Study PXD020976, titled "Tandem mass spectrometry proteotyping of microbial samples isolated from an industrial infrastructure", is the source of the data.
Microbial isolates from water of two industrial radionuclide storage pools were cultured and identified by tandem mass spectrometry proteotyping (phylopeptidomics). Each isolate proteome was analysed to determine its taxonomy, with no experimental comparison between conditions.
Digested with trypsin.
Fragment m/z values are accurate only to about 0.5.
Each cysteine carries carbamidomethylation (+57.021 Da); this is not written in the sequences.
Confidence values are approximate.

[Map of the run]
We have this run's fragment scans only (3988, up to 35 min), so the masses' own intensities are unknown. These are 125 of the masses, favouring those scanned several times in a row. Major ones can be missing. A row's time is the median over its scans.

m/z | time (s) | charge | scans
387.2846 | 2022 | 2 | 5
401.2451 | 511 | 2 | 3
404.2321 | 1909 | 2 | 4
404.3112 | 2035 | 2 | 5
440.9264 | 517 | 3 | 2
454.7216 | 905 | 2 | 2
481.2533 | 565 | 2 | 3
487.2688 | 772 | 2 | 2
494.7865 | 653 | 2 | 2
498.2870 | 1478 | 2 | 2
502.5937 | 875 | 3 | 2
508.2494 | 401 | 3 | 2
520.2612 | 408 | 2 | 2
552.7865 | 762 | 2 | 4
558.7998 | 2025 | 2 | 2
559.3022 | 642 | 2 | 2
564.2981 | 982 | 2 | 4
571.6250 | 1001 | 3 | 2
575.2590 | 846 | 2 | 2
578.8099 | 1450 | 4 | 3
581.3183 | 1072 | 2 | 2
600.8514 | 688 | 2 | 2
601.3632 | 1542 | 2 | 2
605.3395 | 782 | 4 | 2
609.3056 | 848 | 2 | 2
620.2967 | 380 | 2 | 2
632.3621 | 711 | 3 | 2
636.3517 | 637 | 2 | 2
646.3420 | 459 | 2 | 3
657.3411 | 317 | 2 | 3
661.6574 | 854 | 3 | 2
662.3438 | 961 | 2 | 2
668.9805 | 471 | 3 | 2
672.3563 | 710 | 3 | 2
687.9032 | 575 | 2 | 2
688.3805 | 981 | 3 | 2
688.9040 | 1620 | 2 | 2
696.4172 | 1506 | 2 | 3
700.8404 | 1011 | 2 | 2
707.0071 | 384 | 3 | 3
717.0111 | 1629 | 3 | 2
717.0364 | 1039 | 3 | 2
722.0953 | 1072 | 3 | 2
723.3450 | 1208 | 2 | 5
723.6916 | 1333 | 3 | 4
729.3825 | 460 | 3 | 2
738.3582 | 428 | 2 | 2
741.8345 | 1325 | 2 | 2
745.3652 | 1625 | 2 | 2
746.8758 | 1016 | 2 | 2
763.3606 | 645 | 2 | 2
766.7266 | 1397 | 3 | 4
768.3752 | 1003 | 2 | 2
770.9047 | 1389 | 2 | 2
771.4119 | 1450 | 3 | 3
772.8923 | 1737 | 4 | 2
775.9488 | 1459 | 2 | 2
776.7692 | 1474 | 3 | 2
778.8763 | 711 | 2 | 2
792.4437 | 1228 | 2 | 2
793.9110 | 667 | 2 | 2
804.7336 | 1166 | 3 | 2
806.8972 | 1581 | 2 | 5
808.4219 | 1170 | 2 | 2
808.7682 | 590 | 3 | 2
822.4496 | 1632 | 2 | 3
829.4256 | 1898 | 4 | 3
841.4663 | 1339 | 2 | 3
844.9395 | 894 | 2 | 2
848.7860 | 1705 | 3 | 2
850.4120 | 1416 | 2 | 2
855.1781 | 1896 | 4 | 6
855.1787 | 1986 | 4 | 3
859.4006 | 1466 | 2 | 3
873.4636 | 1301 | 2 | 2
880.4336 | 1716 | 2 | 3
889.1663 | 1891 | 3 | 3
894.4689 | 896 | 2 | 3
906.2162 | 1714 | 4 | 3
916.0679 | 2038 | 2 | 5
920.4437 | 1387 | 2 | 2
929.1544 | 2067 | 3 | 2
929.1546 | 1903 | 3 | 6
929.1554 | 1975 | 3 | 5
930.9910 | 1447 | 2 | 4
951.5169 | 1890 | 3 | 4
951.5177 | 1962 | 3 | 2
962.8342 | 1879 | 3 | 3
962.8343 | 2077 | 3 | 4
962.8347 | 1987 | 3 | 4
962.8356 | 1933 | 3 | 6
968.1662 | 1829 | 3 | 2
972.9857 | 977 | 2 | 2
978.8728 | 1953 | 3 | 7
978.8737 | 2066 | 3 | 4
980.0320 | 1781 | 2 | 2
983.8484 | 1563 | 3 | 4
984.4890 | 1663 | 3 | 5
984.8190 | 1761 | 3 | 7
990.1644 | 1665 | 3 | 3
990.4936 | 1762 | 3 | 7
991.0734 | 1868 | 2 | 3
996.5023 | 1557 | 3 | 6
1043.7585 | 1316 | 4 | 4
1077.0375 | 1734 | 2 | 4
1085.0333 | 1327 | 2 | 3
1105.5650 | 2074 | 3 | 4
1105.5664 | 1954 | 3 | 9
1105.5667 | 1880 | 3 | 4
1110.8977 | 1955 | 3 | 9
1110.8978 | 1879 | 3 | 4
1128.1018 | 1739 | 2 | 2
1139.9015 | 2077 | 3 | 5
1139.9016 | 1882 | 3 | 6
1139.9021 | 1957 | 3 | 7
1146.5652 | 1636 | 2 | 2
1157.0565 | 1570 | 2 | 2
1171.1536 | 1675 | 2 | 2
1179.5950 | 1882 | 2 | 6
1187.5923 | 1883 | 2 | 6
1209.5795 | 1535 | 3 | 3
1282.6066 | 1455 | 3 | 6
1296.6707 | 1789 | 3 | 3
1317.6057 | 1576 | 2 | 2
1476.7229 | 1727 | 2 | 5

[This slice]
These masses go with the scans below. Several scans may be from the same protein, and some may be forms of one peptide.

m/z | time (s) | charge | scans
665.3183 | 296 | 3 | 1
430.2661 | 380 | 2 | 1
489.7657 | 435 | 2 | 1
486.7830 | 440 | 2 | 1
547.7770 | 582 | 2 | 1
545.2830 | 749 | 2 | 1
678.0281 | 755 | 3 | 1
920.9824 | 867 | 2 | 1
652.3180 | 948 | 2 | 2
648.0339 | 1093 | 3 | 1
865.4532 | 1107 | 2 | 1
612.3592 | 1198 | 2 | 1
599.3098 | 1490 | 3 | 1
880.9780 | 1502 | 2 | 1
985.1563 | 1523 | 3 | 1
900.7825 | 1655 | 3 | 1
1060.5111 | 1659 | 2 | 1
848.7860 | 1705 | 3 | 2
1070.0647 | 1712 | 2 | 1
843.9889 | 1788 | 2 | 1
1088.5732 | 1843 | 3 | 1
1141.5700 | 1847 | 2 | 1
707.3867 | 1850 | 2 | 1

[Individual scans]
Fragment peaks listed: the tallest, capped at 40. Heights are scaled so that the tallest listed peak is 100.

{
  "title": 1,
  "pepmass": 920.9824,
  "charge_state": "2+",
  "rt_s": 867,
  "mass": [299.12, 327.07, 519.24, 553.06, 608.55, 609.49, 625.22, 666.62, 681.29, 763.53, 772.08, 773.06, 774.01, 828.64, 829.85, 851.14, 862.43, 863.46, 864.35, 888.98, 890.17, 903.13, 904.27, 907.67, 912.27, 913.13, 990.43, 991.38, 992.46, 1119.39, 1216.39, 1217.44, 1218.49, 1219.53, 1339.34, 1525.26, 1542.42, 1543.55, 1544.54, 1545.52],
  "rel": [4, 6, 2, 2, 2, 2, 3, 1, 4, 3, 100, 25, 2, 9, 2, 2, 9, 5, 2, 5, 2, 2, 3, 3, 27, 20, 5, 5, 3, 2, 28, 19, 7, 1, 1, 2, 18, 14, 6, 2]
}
Peptide: NAIPNDPEKPFVTSGVR
Assignment confidence: 99%
Also possible: none
What each peak is: b3 = 299.12, y5 = 519.24, b6 = 625.22, y14^2 = 772.08, y15^2 = 828.64, b8 = 851.14, y8 = 862.43, y8+i = 863.46, y9 = 990.43, y10 = 1119.39, y11 = 1216.39, y11+i = 1217.44, y14 = 1542.42, y14+i = 1543.55

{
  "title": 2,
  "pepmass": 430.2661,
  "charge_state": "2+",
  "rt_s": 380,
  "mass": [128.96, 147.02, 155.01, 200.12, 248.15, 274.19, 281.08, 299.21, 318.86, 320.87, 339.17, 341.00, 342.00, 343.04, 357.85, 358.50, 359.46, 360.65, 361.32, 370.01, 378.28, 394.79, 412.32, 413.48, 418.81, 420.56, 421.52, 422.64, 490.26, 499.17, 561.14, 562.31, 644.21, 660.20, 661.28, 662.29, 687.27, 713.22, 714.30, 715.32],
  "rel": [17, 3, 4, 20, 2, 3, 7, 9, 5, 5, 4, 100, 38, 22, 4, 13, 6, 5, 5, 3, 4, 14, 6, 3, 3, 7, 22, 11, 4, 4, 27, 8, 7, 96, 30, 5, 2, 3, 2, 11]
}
Peptide: AKVAELTK
Assignment confidence: 99%
Also possible: none
What each peak is: y1-H2O = 128.96, y1 = 147.02, b2 = 200.12, y2 = 248.15, b3 = 299.21, y3 = 361.32, y7^2 = 394.79, precursor-H2O^2 = 421.52, y4 = 490.26, b5 = 499.17, y5 = 561.14, y5+i = 562.31, y6 = 660.20, y6+i = 661.28, b7 = 713.22

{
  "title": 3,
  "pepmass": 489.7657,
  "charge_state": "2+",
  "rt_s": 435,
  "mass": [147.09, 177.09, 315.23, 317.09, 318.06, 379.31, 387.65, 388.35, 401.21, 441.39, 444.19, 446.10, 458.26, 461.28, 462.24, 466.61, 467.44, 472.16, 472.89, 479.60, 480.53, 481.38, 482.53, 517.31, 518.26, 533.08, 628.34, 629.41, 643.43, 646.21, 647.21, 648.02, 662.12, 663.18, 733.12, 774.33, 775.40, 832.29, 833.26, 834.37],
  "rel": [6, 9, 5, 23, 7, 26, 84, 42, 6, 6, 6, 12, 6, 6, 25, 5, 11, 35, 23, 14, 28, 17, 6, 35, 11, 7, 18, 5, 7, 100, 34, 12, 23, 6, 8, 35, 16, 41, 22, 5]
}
Peptide: GFKEAEAVK
Assignment confidence: 99%
Also possible: none
What each peak is: y1 = 147.09, a2 = 177.09, y3 = 317.09, y7^2 = 387.65, b4-H2O = 444.19, y4 = 446.10, y8^2 = 461.28, b4 = 462.24, precursor-H2O^2 = 480.53, y5 = 517.31, y5+i = 518.26, b5 = 533.08, y6 = 646.21, y6+i = 647.21, b6 = 662.12, b6+i = 663.18, b7 = 733.12, y7 = 774.33, y7+i = 775.40, b8 = 832.29, b8+i = 833.26

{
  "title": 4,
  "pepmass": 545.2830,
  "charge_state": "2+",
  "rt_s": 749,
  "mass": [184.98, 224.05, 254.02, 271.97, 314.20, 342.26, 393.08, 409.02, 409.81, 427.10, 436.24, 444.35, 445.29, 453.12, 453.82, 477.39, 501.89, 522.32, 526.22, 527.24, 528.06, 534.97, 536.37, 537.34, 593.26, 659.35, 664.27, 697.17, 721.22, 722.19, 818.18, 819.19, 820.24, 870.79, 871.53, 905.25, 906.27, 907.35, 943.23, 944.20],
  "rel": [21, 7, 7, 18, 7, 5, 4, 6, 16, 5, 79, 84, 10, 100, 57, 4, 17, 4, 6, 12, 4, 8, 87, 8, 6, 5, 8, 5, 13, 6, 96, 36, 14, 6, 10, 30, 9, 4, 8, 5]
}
Peptide: SPSPGAAEFVK
Assignment confidence: 99%
Also possible: none
What each peak is: b2 = 184.98, b3-H2O = 254.02, b3 = 271.97, y3 = 393.08, y8^2 = 409.81, y9^2 = 453.12, y10^2 = 501.89, y4 = 522.32, precursor-H2O^2 = 536.37, y5 = 593.26, y6 = 664.27, b8 = 697.17, y7 = 721.22, y7+i = 722.19, y8 = 818.18, y8+i = 819.19, y9 = 905.25, y9+i = 906.27, b10 = 943.23, b10+i = 944.20

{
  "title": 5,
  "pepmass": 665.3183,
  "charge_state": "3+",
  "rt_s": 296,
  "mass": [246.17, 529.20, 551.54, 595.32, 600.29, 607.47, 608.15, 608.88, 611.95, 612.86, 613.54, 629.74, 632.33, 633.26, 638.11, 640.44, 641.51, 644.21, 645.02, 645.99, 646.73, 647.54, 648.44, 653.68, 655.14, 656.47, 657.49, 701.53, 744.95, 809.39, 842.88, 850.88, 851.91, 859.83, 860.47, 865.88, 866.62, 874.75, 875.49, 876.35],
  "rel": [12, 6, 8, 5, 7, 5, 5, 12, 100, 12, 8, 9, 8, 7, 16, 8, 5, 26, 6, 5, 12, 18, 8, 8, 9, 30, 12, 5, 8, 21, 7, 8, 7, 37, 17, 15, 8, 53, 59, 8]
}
Peptide: M(+15.99)KTESASSAQSAGRPGADAR
Assignment confidence: 90%
Also possible: none
What each peak is: y2 = 246.17, y15^2 = 701.53, y17^2 = 809.39, y18^2 = 859.83, b18-H2O^2 = 865.88, b18^2 = 874.75

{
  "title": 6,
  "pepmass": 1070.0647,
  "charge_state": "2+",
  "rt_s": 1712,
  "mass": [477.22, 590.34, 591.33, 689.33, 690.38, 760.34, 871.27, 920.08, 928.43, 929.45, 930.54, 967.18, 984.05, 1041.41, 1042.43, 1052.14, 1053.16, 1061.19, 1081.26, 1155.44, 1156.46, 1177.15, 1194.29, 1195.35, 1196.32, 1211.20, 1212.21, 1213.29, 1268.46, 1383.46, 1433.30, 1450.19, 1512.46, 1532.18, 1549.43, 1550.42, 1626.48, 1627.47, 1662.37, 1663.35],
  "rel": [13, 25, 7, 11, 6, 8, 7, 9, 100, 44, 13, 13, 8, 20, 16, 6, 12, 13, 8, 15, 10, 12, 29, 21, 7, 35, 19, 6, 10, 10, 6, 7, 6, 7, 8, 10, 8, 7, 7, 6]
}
Peptide: WNVLNEDLNLPAAVLSQSR
Assignment confidence: 99%
Also possible: none
What each peak is: y4 = 477.22, y5 = 590.34, y5+i = 591.33, y6 = 689.33, y6+i = 690.38, y7 = 760.34, b7 = 871.27, y17^2 = 920.08, y9 = 928.43, y9+i = 929.45, b8-NH3 = 967.18, b8 = 984.05, y10 = 1041.41, y10+i = 1042.43, precursor-H2O^2 = 1061.19, b9-NH3 = 1081.26, y11 = 1155.44, y11+i = 1156.46, b10-NH3 = 1194.29, b10-NH3+i = 1195.35, b10 = 1211.20, b10+i = 1212.21, y12 = 1268.46, y13 = 1383.46, y14 = 1512.46, b14 = 1549.43, y15 = 1626.48, y15+i = 1627.47

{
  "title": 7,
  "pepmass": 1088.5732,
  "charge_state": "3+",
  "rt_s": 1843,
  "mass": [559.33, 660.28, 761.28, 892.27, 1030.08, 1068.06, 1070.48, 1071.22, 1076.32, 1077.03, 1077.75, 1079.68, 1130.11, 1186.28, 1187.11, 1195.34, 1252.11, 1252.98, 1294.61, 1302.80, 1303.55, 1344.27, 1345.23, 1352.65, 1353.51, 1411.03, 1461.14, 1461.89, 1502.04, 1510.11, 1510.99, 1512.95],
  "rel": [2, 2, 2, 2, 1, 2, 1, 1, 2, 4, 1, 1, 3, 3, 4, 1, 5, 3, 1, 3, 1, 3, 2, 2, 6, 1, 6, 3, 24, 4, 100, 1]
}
Peptide: IIAGLPAAEANAKPDNWLAAAEAIMTTDTVPK
Assignment confidence: 90%
Also possible: none
What each peak is: y7 = 761.28, y10 = 1076.32, b23^2 = 1130.11, b24^2 = 1187.11, b25^2 = 1252.11, b26^2 = 1302.80, b27-H2O^2 = 1344.27, b27^2 = 1353.51, b29^2 = 1461.14, b30-H2O^2 or b30-NH3^2 = 1502.04, y30-H2O^2 = 1510.11, b30^2 = 1510.99

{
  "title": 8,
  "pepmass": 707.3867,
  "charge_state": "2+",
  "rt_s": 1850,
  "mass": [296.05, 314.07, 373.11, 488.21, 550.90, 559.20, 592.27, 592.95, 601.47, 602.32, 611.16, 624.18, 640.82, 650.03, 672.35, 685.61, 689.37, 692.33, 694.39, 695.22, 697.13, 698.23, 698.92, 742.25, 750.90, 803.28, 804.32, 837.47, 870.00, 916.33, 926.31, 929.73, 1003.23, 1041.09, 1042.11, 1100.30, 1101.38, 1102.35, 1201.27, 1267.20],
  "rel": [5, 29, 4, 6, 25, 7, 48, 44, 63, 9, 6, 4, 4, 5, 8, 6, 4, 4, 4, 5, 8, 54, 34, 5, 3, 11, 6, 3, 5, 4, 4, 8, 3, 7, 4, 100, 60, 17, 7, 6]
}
Peptide: DPTPSLMIADLLK
Assignment confidence: 99%
Also possible: none
What each peak is: b3-H2O = 296.05, b3 = 314.07, y3 = 373.11, y4 = 488.21, y10^2 = 550.90, y5 = 559.20, y11-H2O^2 = 592.27, y11^2 = 601.47, b6 = 611.16, y6 = 672.35, precursor-H2O^2 = 698.23, b7 = 742.25, y7 = 803.28, y7+i = 804.32, y8 = 916.33, b9 = 926.31, y10 = 1100.30, y10+i = 1101.38

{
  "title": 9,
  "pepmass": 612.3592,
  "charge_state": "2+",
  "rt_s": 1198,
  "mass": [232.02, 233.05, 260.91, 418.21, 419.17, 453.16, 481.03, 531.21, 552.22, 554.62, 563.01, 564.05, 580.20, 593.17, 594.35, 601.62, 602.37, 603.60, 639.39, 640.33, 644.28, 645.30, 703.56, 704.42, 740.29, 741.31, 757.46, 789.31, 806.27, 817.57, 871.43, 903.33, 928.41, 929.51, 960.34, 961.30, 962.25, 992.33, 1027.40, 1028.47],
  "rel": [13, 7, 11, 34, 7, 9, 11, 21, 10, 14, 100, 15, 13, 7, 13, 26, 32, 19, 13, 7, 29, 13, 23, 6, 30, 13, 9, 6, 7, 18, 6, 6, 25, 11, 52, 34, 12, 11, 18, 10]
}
Peptide: VPVGNILLGEGR
Assignment confidence: 99%
Also possible: none
What each peak is: y2 = 232.02, y4 = 418.21, y4+i = 419.17, y5 = 531.21, a6 = 552.22, y11^2 = 563.01, b6 = 580.20, y6 = 644.28, y6+i = 645.30, y7-NH3 = 740.29, y7-NH3+i = 741.31, y7 = 757.46, b8-NH3 = 789.31, b8 = 806.27, y8 = 871.43, y9 = 928.41, y9+i = 929.51, y10 = 1027.40, y10+i = 1028.47

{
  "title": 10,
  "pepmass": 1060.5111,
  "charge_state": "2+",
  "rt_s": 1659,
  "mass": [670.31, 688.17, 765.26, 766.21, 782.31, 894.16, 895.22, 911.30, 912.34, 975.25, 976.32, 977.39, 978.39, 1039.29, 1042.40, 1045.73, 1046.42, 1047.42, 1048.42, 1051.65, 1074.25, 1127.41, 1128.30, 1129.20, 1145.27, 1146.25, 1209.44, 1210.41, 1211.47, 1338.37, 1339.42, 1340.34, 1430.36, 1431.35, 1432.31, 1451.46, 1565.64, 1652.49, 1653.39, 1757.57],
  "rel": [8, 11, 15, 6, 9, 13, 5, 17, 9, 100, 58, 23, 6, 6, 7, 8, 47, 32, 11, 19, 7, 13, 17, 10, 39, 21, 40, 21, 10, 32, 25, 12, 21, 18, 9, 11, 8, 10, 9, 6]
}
Peptide: APEGLSNLEYAPLCEIMGR
Assignment confidence: 99%
Also possible: none
What each peak is: y6 or b8-NH3 = 765.26, b8 = 782.31, b9-NH3 = 894.16, b9-NH3+i = 895.22, b9 = 911.30, b9+i = 912.34, y8 = 975.25, y8+i = 976.32, y9 = 1046.42, y9+i = 1047.42, precursor-H2O^2 = 1051.65, b10 = 1074.25, b11-H2O = 1127.41, b11-NH3 = 1128.30, b11-NH3+i = 1129.20, b11 = 1145.27, b11+i = 1146.25, y10 = 1209.44, y10+i = 1210.41, y11 = 1338.37, y11+i = 1339.42, y12 = 1451.46, y13 = 1565.64, y14 = 1652.49, y14+i = 1653.39, b16 = 1757.57

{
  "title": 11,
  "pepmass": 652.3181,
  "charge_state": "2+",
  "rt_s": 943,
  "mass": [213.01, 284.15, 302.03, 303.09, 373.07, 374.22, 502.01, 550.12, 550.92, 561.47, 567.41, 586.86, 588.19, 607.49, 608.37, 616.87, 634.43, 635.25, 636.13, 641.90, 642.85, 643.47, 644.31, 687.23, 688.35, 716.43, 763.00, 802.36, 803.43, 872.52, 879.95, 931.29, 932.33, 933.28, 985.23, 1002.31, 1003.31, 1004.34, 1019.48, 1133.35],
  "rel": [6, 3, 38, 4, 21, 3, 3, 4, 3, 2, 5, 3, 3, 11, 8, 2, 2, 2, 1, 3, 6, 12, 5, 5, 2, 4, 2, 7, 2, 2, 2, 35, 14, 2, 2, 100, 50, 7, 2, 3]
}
Peptide: AVNFRVDEAPDA
Assignment confidence: 99%
Also possible: none
What each peak is: y3 = 302.03, y4 = 373.07, y4+i = 374.22, y5 = 502.01, b10^2 = 550.12, b5 = 588.19, b11^2 or y11-H2O^2 = 607.49, y11^2 = 616.87, precursor-H2O^2 = 643.47, b6 = 687.23, b6+i = 688.35, b7 = 802.36, b7+i = 803.43, b8 = 931.29, b8+i = 932.33, b9 = 1002.31, b9+i = 1003.31, y10 = 1133.35

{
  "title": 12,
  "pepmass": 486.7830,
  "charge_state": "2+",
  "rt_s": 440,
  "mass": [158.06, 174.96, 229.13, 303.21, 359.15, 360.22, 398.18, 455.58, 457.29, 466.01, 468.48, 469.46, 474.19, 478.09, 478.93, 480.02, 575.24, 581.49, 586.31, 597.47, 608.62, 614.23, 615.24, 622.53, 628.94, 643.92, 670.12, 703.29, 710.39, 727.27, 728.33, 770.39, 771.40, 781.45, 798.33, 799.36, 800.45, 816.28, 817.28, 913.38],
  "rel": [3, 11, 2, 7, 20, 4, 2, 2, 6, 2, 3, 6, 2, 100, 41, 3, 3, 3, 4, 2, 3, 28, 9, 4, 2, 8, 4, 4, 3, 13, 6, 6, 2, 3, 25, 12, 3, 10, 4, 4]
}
Peptide: RLQSELAR
Assignment confidence: 99%
Also possible: none
What each peak is: y1-NH3 = 158.06, y1 = 174.96, y2-NH3 = 229.13, y3 = 359.15, y3+i = 360.22, b3 = 398.18, a4 = 457.29, precursor-H2O^2 = 478.09, y5 = 575.24, a5 = 586.31, b5 = 614.23, b5+i = 615.24, y6 = 703.29, b6-NH3 = 710.39, b6 = 727.27, b6+i = 728.33, a7 = 770.39, b7-NH3 = 781.45, b7 = 798.33, y7 = 816.28, y7+i = 817.28

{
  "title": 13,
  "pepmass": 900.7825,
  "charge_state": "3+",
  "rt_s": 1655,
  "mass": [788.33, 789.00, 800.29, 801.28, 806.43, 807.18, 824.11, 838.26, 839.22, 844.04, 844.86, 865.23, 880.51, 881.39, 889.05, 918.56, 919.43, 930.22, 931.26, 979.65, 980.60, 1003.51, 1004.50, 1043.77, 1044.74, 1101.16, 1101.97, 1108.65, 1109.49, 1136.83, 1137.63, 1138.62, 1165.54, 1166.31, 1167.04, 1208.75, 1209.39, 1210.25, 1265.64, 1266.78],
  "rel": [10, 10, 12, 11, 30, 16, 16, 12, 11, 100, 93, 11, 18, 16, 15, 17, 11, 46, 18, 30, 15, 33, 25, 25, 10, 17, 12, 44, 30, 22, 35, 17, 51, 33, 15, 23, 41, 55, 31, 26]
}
Peptide: AVLSGGPIGIMQACMDVVTPYIHDR
Assignment confidence: 90%
Also possible: none
What each peak is: y13^2 = 789.00, y6 = 800.29, y15^2 = 918.56, y17^2 = 1003.51, y19^2 = 1108.65, y21^2 = 1165.54, y22^2 = 1209.39, y23^2 = 1265.64

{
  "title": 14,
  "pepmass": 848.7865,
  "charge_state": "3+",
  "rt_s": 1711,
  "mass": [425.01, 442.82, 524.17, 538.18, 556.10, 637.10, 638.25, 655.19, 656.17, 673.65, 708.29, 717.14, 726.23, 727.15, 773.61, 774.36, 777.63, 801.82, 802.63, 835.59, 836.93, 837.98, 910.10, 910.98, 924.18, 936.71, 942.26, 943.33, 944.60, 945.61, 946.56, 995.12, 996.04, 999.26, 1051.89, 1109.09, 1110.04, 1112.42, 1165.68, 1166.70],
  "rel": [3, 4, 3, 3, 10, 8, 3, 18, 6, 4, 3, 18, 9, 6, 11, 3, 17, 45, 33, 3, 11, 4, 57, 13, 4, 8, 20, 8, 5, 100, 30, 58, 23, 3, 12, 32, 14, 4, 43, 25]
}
Peptide: TLIDLVAESGISELEVTEGEGKVR
Assignment confidence: 90%
Also possible: none
What each peak is: b4-H2O = 425.01, b5-H2O = 538.18, b5 = 556.10, b6-H2O = 637.10, b6-H2O+i = 638.25, b6 = 655.19, b6+i = 656.17, y12^2 = 673.65, y13^2 = 717.14, b7 = 726.23, b7+i = 727.15, y14^2 = 773.61, y7 = 774.36, y15^2 = 801.82, b16^2 = 835.59, y16-NH3^2 or y16-H2O^2 = 836.93, y17^2 = 910.10, b9-H2O = 924.18, b9 = 942.26, b9+i = 943.33, y18^2 = 945.61, y19^2 = 995.12, b10 = 999.26, y20^2 = 1051.89, y21^2 = 1109.09, b11 = 1112.42, y22^2 = 1165.68

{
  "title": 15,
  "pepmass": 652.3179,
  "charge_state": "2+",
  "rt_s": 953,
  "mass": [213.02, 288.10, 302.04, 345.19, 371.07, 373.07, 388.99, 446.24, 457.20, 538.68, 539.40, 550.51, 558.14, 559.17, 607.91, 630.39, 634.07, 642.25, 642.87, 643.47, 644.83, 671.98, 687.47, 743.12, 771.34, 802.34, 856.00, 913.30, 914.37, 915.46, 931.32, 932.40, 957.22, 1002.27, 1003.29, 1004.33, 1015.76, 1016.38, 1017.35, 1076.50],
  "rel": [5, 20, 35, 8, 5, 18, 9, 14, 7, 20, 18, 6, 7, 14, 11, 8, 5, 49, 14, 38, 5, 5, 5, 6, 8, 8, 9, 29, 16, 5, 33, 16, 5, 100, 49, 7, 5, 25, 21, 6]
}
Same precursor as scan 11 and at about the same time. The peaks in common include scan 11's b6, b7, b8, b9, y3 and y4.
Peptide: AVNFRVDEAPDA
Assignment confidence: 99%
Also possible: none
What each peak is: y3 = 302.04, y4 = 373.07, y10-H2O^2 = 558.14, b11^2 or y11-H2O^2 = 607.91, b6 = 687.47, b7 = 802.34, b8-H2O = 913.30, b8 = 931.32, b8+i = 932.40, b9 = 1002.27, b9+i = 1003.29

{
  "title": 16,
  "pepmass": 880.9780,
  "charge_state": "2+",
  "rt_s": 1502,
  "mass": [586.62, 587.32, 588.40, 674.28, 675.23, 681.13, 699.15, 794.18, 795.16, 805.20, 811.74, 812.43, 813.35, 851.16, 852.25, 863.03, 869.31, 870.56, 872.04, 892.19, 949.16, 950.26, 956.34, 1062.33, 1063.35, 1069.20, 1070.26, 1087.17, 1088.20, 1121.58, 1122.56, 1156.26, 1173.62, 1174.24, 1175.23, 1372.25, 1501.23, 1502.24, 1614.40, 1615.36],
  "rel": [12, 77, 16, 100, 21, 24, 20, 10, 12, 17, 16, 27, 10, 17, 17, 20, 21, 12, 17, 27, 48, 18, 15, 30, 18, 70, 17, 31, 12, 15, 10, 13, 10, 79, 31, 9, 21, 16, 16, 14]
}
Peptide: NVLASTIIGSMSPTELK
Assignment confidence: 99%
Also possible: none
What each peak is: y5 = 587.32, y5+i = 588.40, y6 = 674.28, y6+i = 675.23, b7-H2O = 681.13, b7 = 699.15, b8-H2O = 794.18, b8-NH3 = 795.16, y7 = 805.20, b8 = 812.43, b8+i = 813.35, b9-H2O = 851.16, b9-NH3 = 852.25, b9 = 869.31, precursor-H2O^2 = 872.04, y8 = 892.19, y9 = 949.16, y9+i = 950.26, b10 = 956.34, y10 = 1062.33, y10+i = 1063.35, b11 = 1087.17, b11+i = 1088.20, b12-H2O = 1156.26, b12 = 1174.24, b14 = 1372.25, b16 = 1614.40, b16+i = 1615.36

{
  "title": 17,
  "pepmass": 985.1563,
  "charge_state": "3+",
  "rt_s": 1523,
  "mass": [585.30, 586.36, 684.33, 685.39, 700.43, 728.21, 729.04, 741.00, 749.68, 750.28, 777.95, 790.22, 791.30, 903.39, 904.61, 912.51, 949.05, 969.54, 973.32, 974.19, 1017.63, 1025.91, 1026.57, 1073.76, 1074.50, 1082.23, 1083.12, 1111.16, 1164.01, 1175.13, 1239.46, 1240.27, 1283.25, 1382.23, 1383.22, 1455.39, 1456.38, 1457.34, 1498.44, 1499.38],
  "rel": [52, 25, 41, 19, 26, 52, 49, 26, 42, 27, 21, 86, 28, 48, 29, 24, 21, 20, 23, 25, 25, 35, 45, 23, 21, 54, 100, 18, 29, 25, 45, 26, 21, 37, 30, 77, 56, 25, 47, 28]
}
Peptide: GSHTGELVFENVEVPVENILGQENGGTK
Assignment confidence: 90%
Also possible: none
What each peak is: b13^2 = 700.43, y14^2 = 728.21, b14^2 = 749.68, y15^2 = 777.95, y8 = 790.22, y8+i = 791.30, y9 = 903.39, b17^2 = 912.51, y18^2 = 949.05, b18^2 = 969.54, b19^2 = 1025.91, b20^2 = 1082.23, b21^2 = 1111.16, b22^2 = 1175.13, b23^2 = 1239.46, y14 = 1455.39, y14+i = 1456.38, b14 = 1498.44, b14+i = 1499.38

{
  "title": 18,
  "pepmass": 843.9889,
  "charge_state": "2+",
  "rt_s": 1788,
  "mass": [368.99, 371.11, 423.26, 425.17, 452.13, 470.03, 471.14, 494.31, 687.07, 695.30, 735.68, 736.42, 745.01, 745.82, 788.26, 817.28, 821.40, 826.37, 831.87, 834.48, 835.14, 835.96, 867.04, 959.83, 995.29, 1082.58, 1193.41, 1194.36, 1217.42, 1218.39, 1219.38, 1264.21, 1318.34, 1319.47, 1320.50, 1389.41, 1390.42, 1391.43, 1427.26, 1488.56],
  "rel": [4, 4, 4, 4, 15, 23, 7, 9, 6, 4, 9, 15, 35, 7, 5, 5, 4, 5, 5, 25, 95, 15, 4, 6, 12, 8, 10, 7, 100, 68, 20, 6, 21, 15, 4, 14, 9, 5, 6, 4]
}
Peptide: VVVATPDALDLVAYLK
Assignment confidence: 90%
Also possible: none
What each peak is: b4 = 368.99, y3 = 423.26, b5-H2O = 452.13, b5 = 470.03, b5+i = 471.14, y4 or y9-H2O^2 = 494.31, y13^2 = 695.30, y14-H2O^2 = 735.68, y14^2 = 745.01, y7 = 821.40, precursor-H2O^2 = 835.14, b12 = 1193.41, b12+i = 1194.36, y11 = 1217.42, y11+i = 1218.39, y12 = 1318.34, y12+i = 1319.47, y13 = 1389.41, y13+i = 1390.42, y14 = 1488.56

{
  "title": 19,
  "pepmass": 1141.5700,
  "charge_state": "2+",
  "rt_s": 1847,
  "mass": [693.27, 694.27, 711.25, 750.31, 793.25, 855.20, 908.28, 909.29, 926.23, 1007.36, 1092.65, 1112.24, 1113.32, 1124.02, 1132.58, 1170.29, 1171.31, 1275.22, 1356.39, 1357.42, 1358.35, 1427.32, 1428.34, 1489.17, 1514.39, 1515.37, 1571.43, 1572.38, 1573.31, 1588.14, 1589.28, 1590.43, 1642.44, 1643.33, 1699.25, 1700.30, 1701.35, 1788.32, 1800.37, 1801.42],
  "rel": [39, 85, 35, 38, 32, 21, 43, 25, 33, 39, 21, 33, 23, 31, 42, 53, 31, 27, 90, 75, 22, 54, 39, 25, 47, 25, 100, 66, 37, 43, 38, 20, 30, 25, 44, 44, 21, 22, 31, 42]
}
Peptide: TPAVLTGAGSAWYDVVAEEFAK
Assignment confidence: 90%
Also possible: none
What each peak is: b8-H2O = 693.27, y6 = 694.27, b8 = 711.25, b9-H2O = 750.31, y7 = 793.25, b10 = 855.20, b11-H2O = 908.28, b11-H2O+i = 909.29, b11 = 926.23, y9 = 1007.36, b12 = 1112.24, b12+i = 1113.32, precursor-H2O^2 = 1132.58, y10 = 1170.29, y10+i = 1171.31, b13 = 1275.22, y11 = 1356.39, y11+i = 1357.42, y12 = 1427.32, y12+i = 1428.34, y13 = 1514.39, y13+i = 1515.37, y14 = 1571.43, y14+i = 1572.38, y15 = 1642.44, y15+i = 1643.33, y17 = 1800.37, y17+i = 1801.42

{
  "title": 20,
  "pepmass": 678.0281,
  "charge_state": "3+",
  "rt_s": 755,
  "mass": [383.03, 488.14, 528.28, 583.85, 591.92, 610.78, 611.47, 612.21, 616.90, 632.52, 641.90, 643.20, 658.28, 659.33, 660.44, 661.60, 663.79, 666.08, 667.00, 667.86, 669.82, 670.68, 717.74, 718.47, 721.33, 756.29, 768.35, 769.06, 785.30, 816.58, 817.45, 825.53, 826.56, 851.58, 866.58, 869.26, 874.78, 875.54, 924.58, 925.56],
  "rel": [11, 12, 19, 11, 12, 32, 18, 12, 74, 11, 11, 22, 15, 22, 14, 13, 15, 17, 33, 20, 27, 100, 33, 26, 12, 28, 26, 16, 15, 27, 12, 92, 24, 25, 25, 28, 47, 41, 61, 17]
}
Peptide: AIVVNTGNANAGTGAPGLAHAR
Assignment confidence: 90%
Also possible: none
What each peak is: y3 or b4 = 383.03, y20^3 = 616.90, y14^2 = 632.52, y16^2 = 717.74, y7 = 721.33, y17^2 = 768.35, b19-H2O^2 or y18-H2O^2 = 816.58, y18^2 or b19^2 = 825.53, y19^2 = 874.78, y20^2 = 924.58

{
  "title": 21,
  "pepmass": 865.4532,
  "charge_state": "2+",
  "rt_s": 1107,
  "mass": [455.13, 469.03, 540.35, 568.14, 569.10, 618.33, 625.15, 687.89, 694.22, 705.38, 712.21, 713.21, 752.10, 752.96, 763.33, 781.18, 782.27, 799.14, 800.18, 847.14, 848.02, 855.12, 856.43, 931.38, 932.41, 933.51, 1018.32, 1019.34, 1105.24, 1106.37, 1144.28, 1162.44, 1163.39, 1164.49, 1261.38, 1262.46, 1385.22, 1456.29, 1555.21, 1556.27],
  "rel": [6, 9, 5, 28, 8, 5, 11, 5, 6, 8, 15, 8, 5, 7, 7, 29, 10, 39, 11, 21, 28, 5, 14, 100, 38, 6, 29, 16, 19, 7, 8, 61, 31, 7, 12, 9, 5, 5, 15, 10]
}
Peptide: LIELVGSSPESSDAAVR
Assignment confidence: 99%
Also possible: none
What each peak is: b4 = 469.03, a5 = 540.35, b5 = 568.14, b5+i = 569.10, y6 = 618.33, b6 = 625.15, b7-H2O = 694.22, y7 = 705.38, b7 = 712.21, b7+i = 713.21, y15^2 = 752.10, b8-H2O = 781.18, b8-H2O+i = 782.27, b8 = 799.14, b8+i = 800.18, precursor-H2O^2 = 856.43, y9 = 931.38, y9+i = 932.41, y10 = 1018.32, y10+i = 1019.34, y11 = 1105.24, y11+i = 1106.37, y12-H2O = 1144.28, y12 = 1162.44, y12+i = 1163.39, y13 = 1261.38, y13+i = 1262.46, b15 = 1456.29

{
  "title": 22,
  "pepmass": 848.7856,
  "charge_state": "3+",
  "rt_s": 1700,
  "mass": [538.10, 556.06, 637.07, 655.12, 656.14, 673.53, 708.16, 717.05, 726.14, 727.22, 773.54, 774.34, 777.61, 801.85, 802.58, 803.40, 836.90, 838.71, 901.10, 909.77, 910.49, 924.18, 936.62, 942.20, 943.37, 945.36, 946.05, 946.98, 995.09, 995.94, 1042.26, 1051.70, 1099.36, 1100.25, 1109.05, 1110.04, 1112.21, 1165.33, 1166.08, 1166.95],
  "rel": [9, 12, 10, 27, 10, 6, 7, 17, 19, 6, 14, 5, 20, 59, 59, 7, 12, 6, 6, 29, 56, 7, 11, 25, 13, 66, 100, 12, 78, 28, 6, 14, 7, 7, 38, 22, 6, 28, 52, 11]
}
Same precursor as scan 14 and at about the same time. Recurring here: scan 14's y14^2, y15^2, y17^2, y18^2, y19^2, y20^2, y21^2 and y22^2.
Peptide: TLIDLVAESGISELEVTEGEGKVR
Assignment confidence: 90%
Also possible: none
What each peak is: b5-H2O = 538.10, b5 = 556.06, b6-H2O = 637.07, b6 = 655.12, b6+i = 656.14, y12^2 = 673.53, y13^2 = 717.05, b7 = 726.14, b7+i = 727.22, y14^2 = 773.54, y15^2 = 801.85, y17^2 = 909.77, b9-H2O = 924.18, b9 = 942.20, b9+i = 943.37, y18^2 = 945.36, y19^2 = 995.09, y20-H2O^2 = 1042.26, y20^2 = 1051.70, y21^2 = 1109.05, b11 = 1112.21, y22^2 = 1166.08

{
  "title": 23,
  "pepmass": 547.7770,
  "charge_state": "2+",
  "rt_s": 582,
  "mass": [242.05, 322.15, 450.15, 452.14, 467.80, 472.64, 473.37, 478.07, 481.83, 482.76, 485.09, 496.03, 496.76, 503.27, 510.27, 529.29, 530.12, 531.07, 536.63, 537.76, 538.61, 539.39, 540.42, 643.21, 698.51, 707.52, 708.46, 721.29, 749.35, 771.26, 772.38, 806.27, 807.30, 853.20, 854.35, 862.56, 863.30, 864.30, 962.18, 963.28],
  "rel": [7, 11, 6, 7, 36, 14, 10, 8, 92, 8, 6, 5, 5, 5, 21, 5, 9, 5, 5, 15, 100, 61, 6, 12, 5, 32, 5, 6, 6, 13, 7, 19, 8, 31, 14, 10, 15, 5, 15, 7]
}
Peptide: LQDKSAYGVGG
Assignment confidence: 99%
Also possible: none
What each peak is: b2 = 242.05, b6^2 = 322.15, y5 = 452.14, b9^2 = 481.83, b4 = 485.09, b10^2 = 510.27, precursor-H2O^2 = 538.61, b6 = 643.21, y8-NH3 = 721.29, b7 = 806.27, b7+i = 807.30, y9 = 853.20, y9+i = 854.35, b8 = 863.30, b8+i = 864.30

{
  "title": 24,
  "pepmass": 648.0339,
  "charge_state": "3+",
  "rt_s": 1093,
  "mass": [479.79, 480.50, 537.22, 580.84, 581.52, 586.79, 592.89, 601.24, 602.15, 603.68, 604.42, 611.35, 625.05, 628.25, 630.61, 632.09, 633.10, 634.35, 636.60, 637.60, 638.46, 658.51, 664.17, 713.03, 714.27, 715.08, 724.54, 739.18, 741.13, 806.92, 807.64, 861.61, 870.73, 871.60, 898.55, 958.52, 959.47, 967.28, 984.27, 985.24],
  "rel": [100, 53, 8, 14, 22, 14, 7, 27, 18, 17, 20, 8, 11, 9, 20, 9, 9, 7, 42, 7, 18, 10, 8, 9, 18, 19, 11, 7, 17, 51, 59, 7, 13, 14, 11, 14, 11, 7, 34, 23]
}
Peptide: SNKGQLLQDPFLNALRK
Assignment confidence: 99%
Also possible: none
What each peak is: y8^2 = 479.79, y9^2 = 537.22, y5 or y10^2 = 601.24, b6 = 628.25, y6 or y12^2 = 714.27, b7 = 741.13, y14^2 = 806.92, y15^2 = 870.73, b16^2 = 898.55, y8 = 958.52, y8+i = 959.47, b9-NH3 = 967.28, b9 = 984.27, b9+i = 985.24

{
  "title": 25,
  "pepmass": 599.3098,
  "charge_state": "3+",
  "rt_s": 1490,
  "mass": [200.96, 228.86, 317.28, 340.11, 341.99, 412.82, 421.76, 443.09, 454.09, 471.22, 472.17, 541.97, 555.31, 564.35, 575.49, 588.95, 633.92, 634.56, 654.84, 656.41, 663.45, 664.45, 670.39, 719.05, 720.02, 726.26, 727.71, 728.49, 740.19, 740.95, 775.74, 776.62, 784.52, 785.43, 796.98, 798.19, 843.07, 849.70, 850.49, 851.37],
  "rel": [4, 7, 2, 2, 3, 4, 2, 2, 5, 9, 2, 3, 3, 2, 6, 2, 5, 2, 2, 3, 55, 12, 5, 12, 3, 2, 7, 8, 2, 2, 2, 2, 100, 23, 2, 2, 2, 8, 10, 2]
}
Peptide: PMLEPSALDQLFHAAR
Assignment confidence: 99%
Also possible: none
What each peak is: a2 = 200.96, b2 = 228.86, b3 = 341.99, y4 = 454.09, b4 = 471.22, b4+i = 472.17, y12^2 = 663.45, y13-H2O^2 or y13-NH3^2 = 719.05, y13^2 = 727.71, y14^2 = 784.52, y15^2 = 849.70

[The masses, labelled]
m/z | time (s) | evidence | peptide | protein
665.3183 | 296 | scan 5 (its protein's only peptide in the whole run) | M(+15.99)KTESASSAQSAGRPGADAR | PelD GGDEF domain-containing protein (A0A9Q2H2I2) (rests on one peptide)
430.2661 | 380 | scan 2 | AKVAELTK | glyA
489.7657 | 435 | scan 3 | GFKEAEAVK | glyA
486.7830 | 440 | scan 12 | RLQSELAR | Surface antigen domain-containing protein (A0A2P4RG85)
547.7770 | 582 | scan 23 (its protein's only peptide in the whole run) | LQDKSAYGVGG | Signal peptidase (A0A2N4TNJ5) (rests on one peptide)
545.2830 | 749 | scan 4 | SPSPGAAEFVK | accB
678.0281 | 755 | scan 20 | AIVVNTGNANAGTGAPGLAHAR | argJ
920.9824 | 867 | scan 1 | NAIPNDPEKPFVTSGVR | glyA
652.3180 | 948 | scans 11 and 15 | AVNFRVDEAPDA | hfq
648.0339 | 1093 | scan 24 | SNKGQLLQDPFLNALRK | hfq
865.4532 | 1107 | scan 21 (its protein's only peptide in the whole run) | LIELVGSSPESSDAAVR | Dodecin (A0A1C0XPC1) (rests on one peptide)
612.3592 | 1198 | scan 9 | VPVGNILLGEGR | Acyl-CoA dehydrogenase (A0A2N4TMV5)
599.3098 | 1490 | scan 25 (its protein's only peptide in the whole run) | PMLEPSALDQLFHAAR | Rpic_0870 (rests on one peptide)
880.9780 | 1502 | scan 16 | NVLASTIIGSMSPTELK | Surface antigen domain-containing protein (A0A2P4RG85)
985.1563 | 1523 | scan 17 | GSHTGELVFENVEVPVENILGQENGGTK | bcd
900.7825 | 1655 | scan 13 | AVLSGGPIGIMQACMDVVTPYIHDR | bcd
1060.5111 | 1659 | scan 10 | APEGLSNLEYAPLCEIMGR | Acyl-CoA dehydrogenase (A0A2N4TMV5)
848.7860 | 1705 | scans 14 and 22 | TLIDLVAESGISELEVTEGEGKVR | accB
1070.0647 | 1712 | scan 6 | WNVLNEDLNLPAAVLSQSR | Amino acid deaminase (A0A2P4RD54)
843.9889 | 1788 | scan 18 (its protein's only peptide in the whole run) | VVVATPDALDLVAYLK | Cbb3-type cytochrome c oxidase subunit II (A0A9Q2BY19) (rests on one peptide)
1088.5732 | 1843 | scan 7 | IIAGLPAAEANAKPDNWLAAAEAIMTTDTVPK | argJ
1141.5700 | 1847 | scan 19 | TPAVLTGAGSAWYDVVAEEFAK | Amino acid deaminase (A0A2P4RD54)
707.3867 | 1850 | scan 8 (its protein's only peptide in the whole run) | DPTPSLMIADLLK | bauC (rests on one peptide)

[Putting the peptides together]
- Scans 1, 2 and 3: 3 peptides of Serine hydroxymethyltransferase (glyA, B2U7G7, Ralstonia pickettii). These scans cover residues 345-361, 371-379 and 402-409 of its 415 residues.
- Scans 4, 14 and 22: 2 peptides of Biotin carboxyl carrier protein of acetyl-CoA carboxylase (accB, A0A2P4REF7, Ralstonia pickettii). These scans cover residues 8-31 and 93-103 of its 155 residues.
- Scans 6 and 19: 2 peptides of Amino acid deaminase (DEE74_02430, A0A2P4RD54, Ralstonia pickettii). These scans cover residues 38-56 and 244-265 of its 425 residues.
- Scans 7 and 20: 2 peptides of Arginine biosynthesis bifunctional protein ArgJ (argJ, A0A7X2HRW9, Ralstonia pickettii). These scans cover residues 76-97 and 131-162 of its 409 residues.
- Scans 9 and 10: 2 peptides of Acyl-CoA dehydrogenase (C0Q88_15585, A0A2N4TMV5, Ralstonia pickettii). These scans cover residues 74-92 and 240-251 of its 419 residues.
- Scans 11, 15 and 24: 2 peptides of RNA-binding protein Hfq (hfq, B2U9V4, Ralstonia pickettii). These scans cover residues 2-18 and 68-79 of its 79 residues.
- Scans 12 and 16: 2 peptides of Surface antigen domain-containing protein (DEE74_12245, A0A2P4RG85, Ralstonia pickettii). These scans cover residues 29-45 and 96-103 of its 129 residues.
- Scans 13 and 17: 2 peptides of Isovaleryl-CoA dehydrogenase, mitochondrial (bcd, A0A2P4RH20, Ralstonia pickettii). These scans cover residues 212-239 and 250-274 of its 393 residues.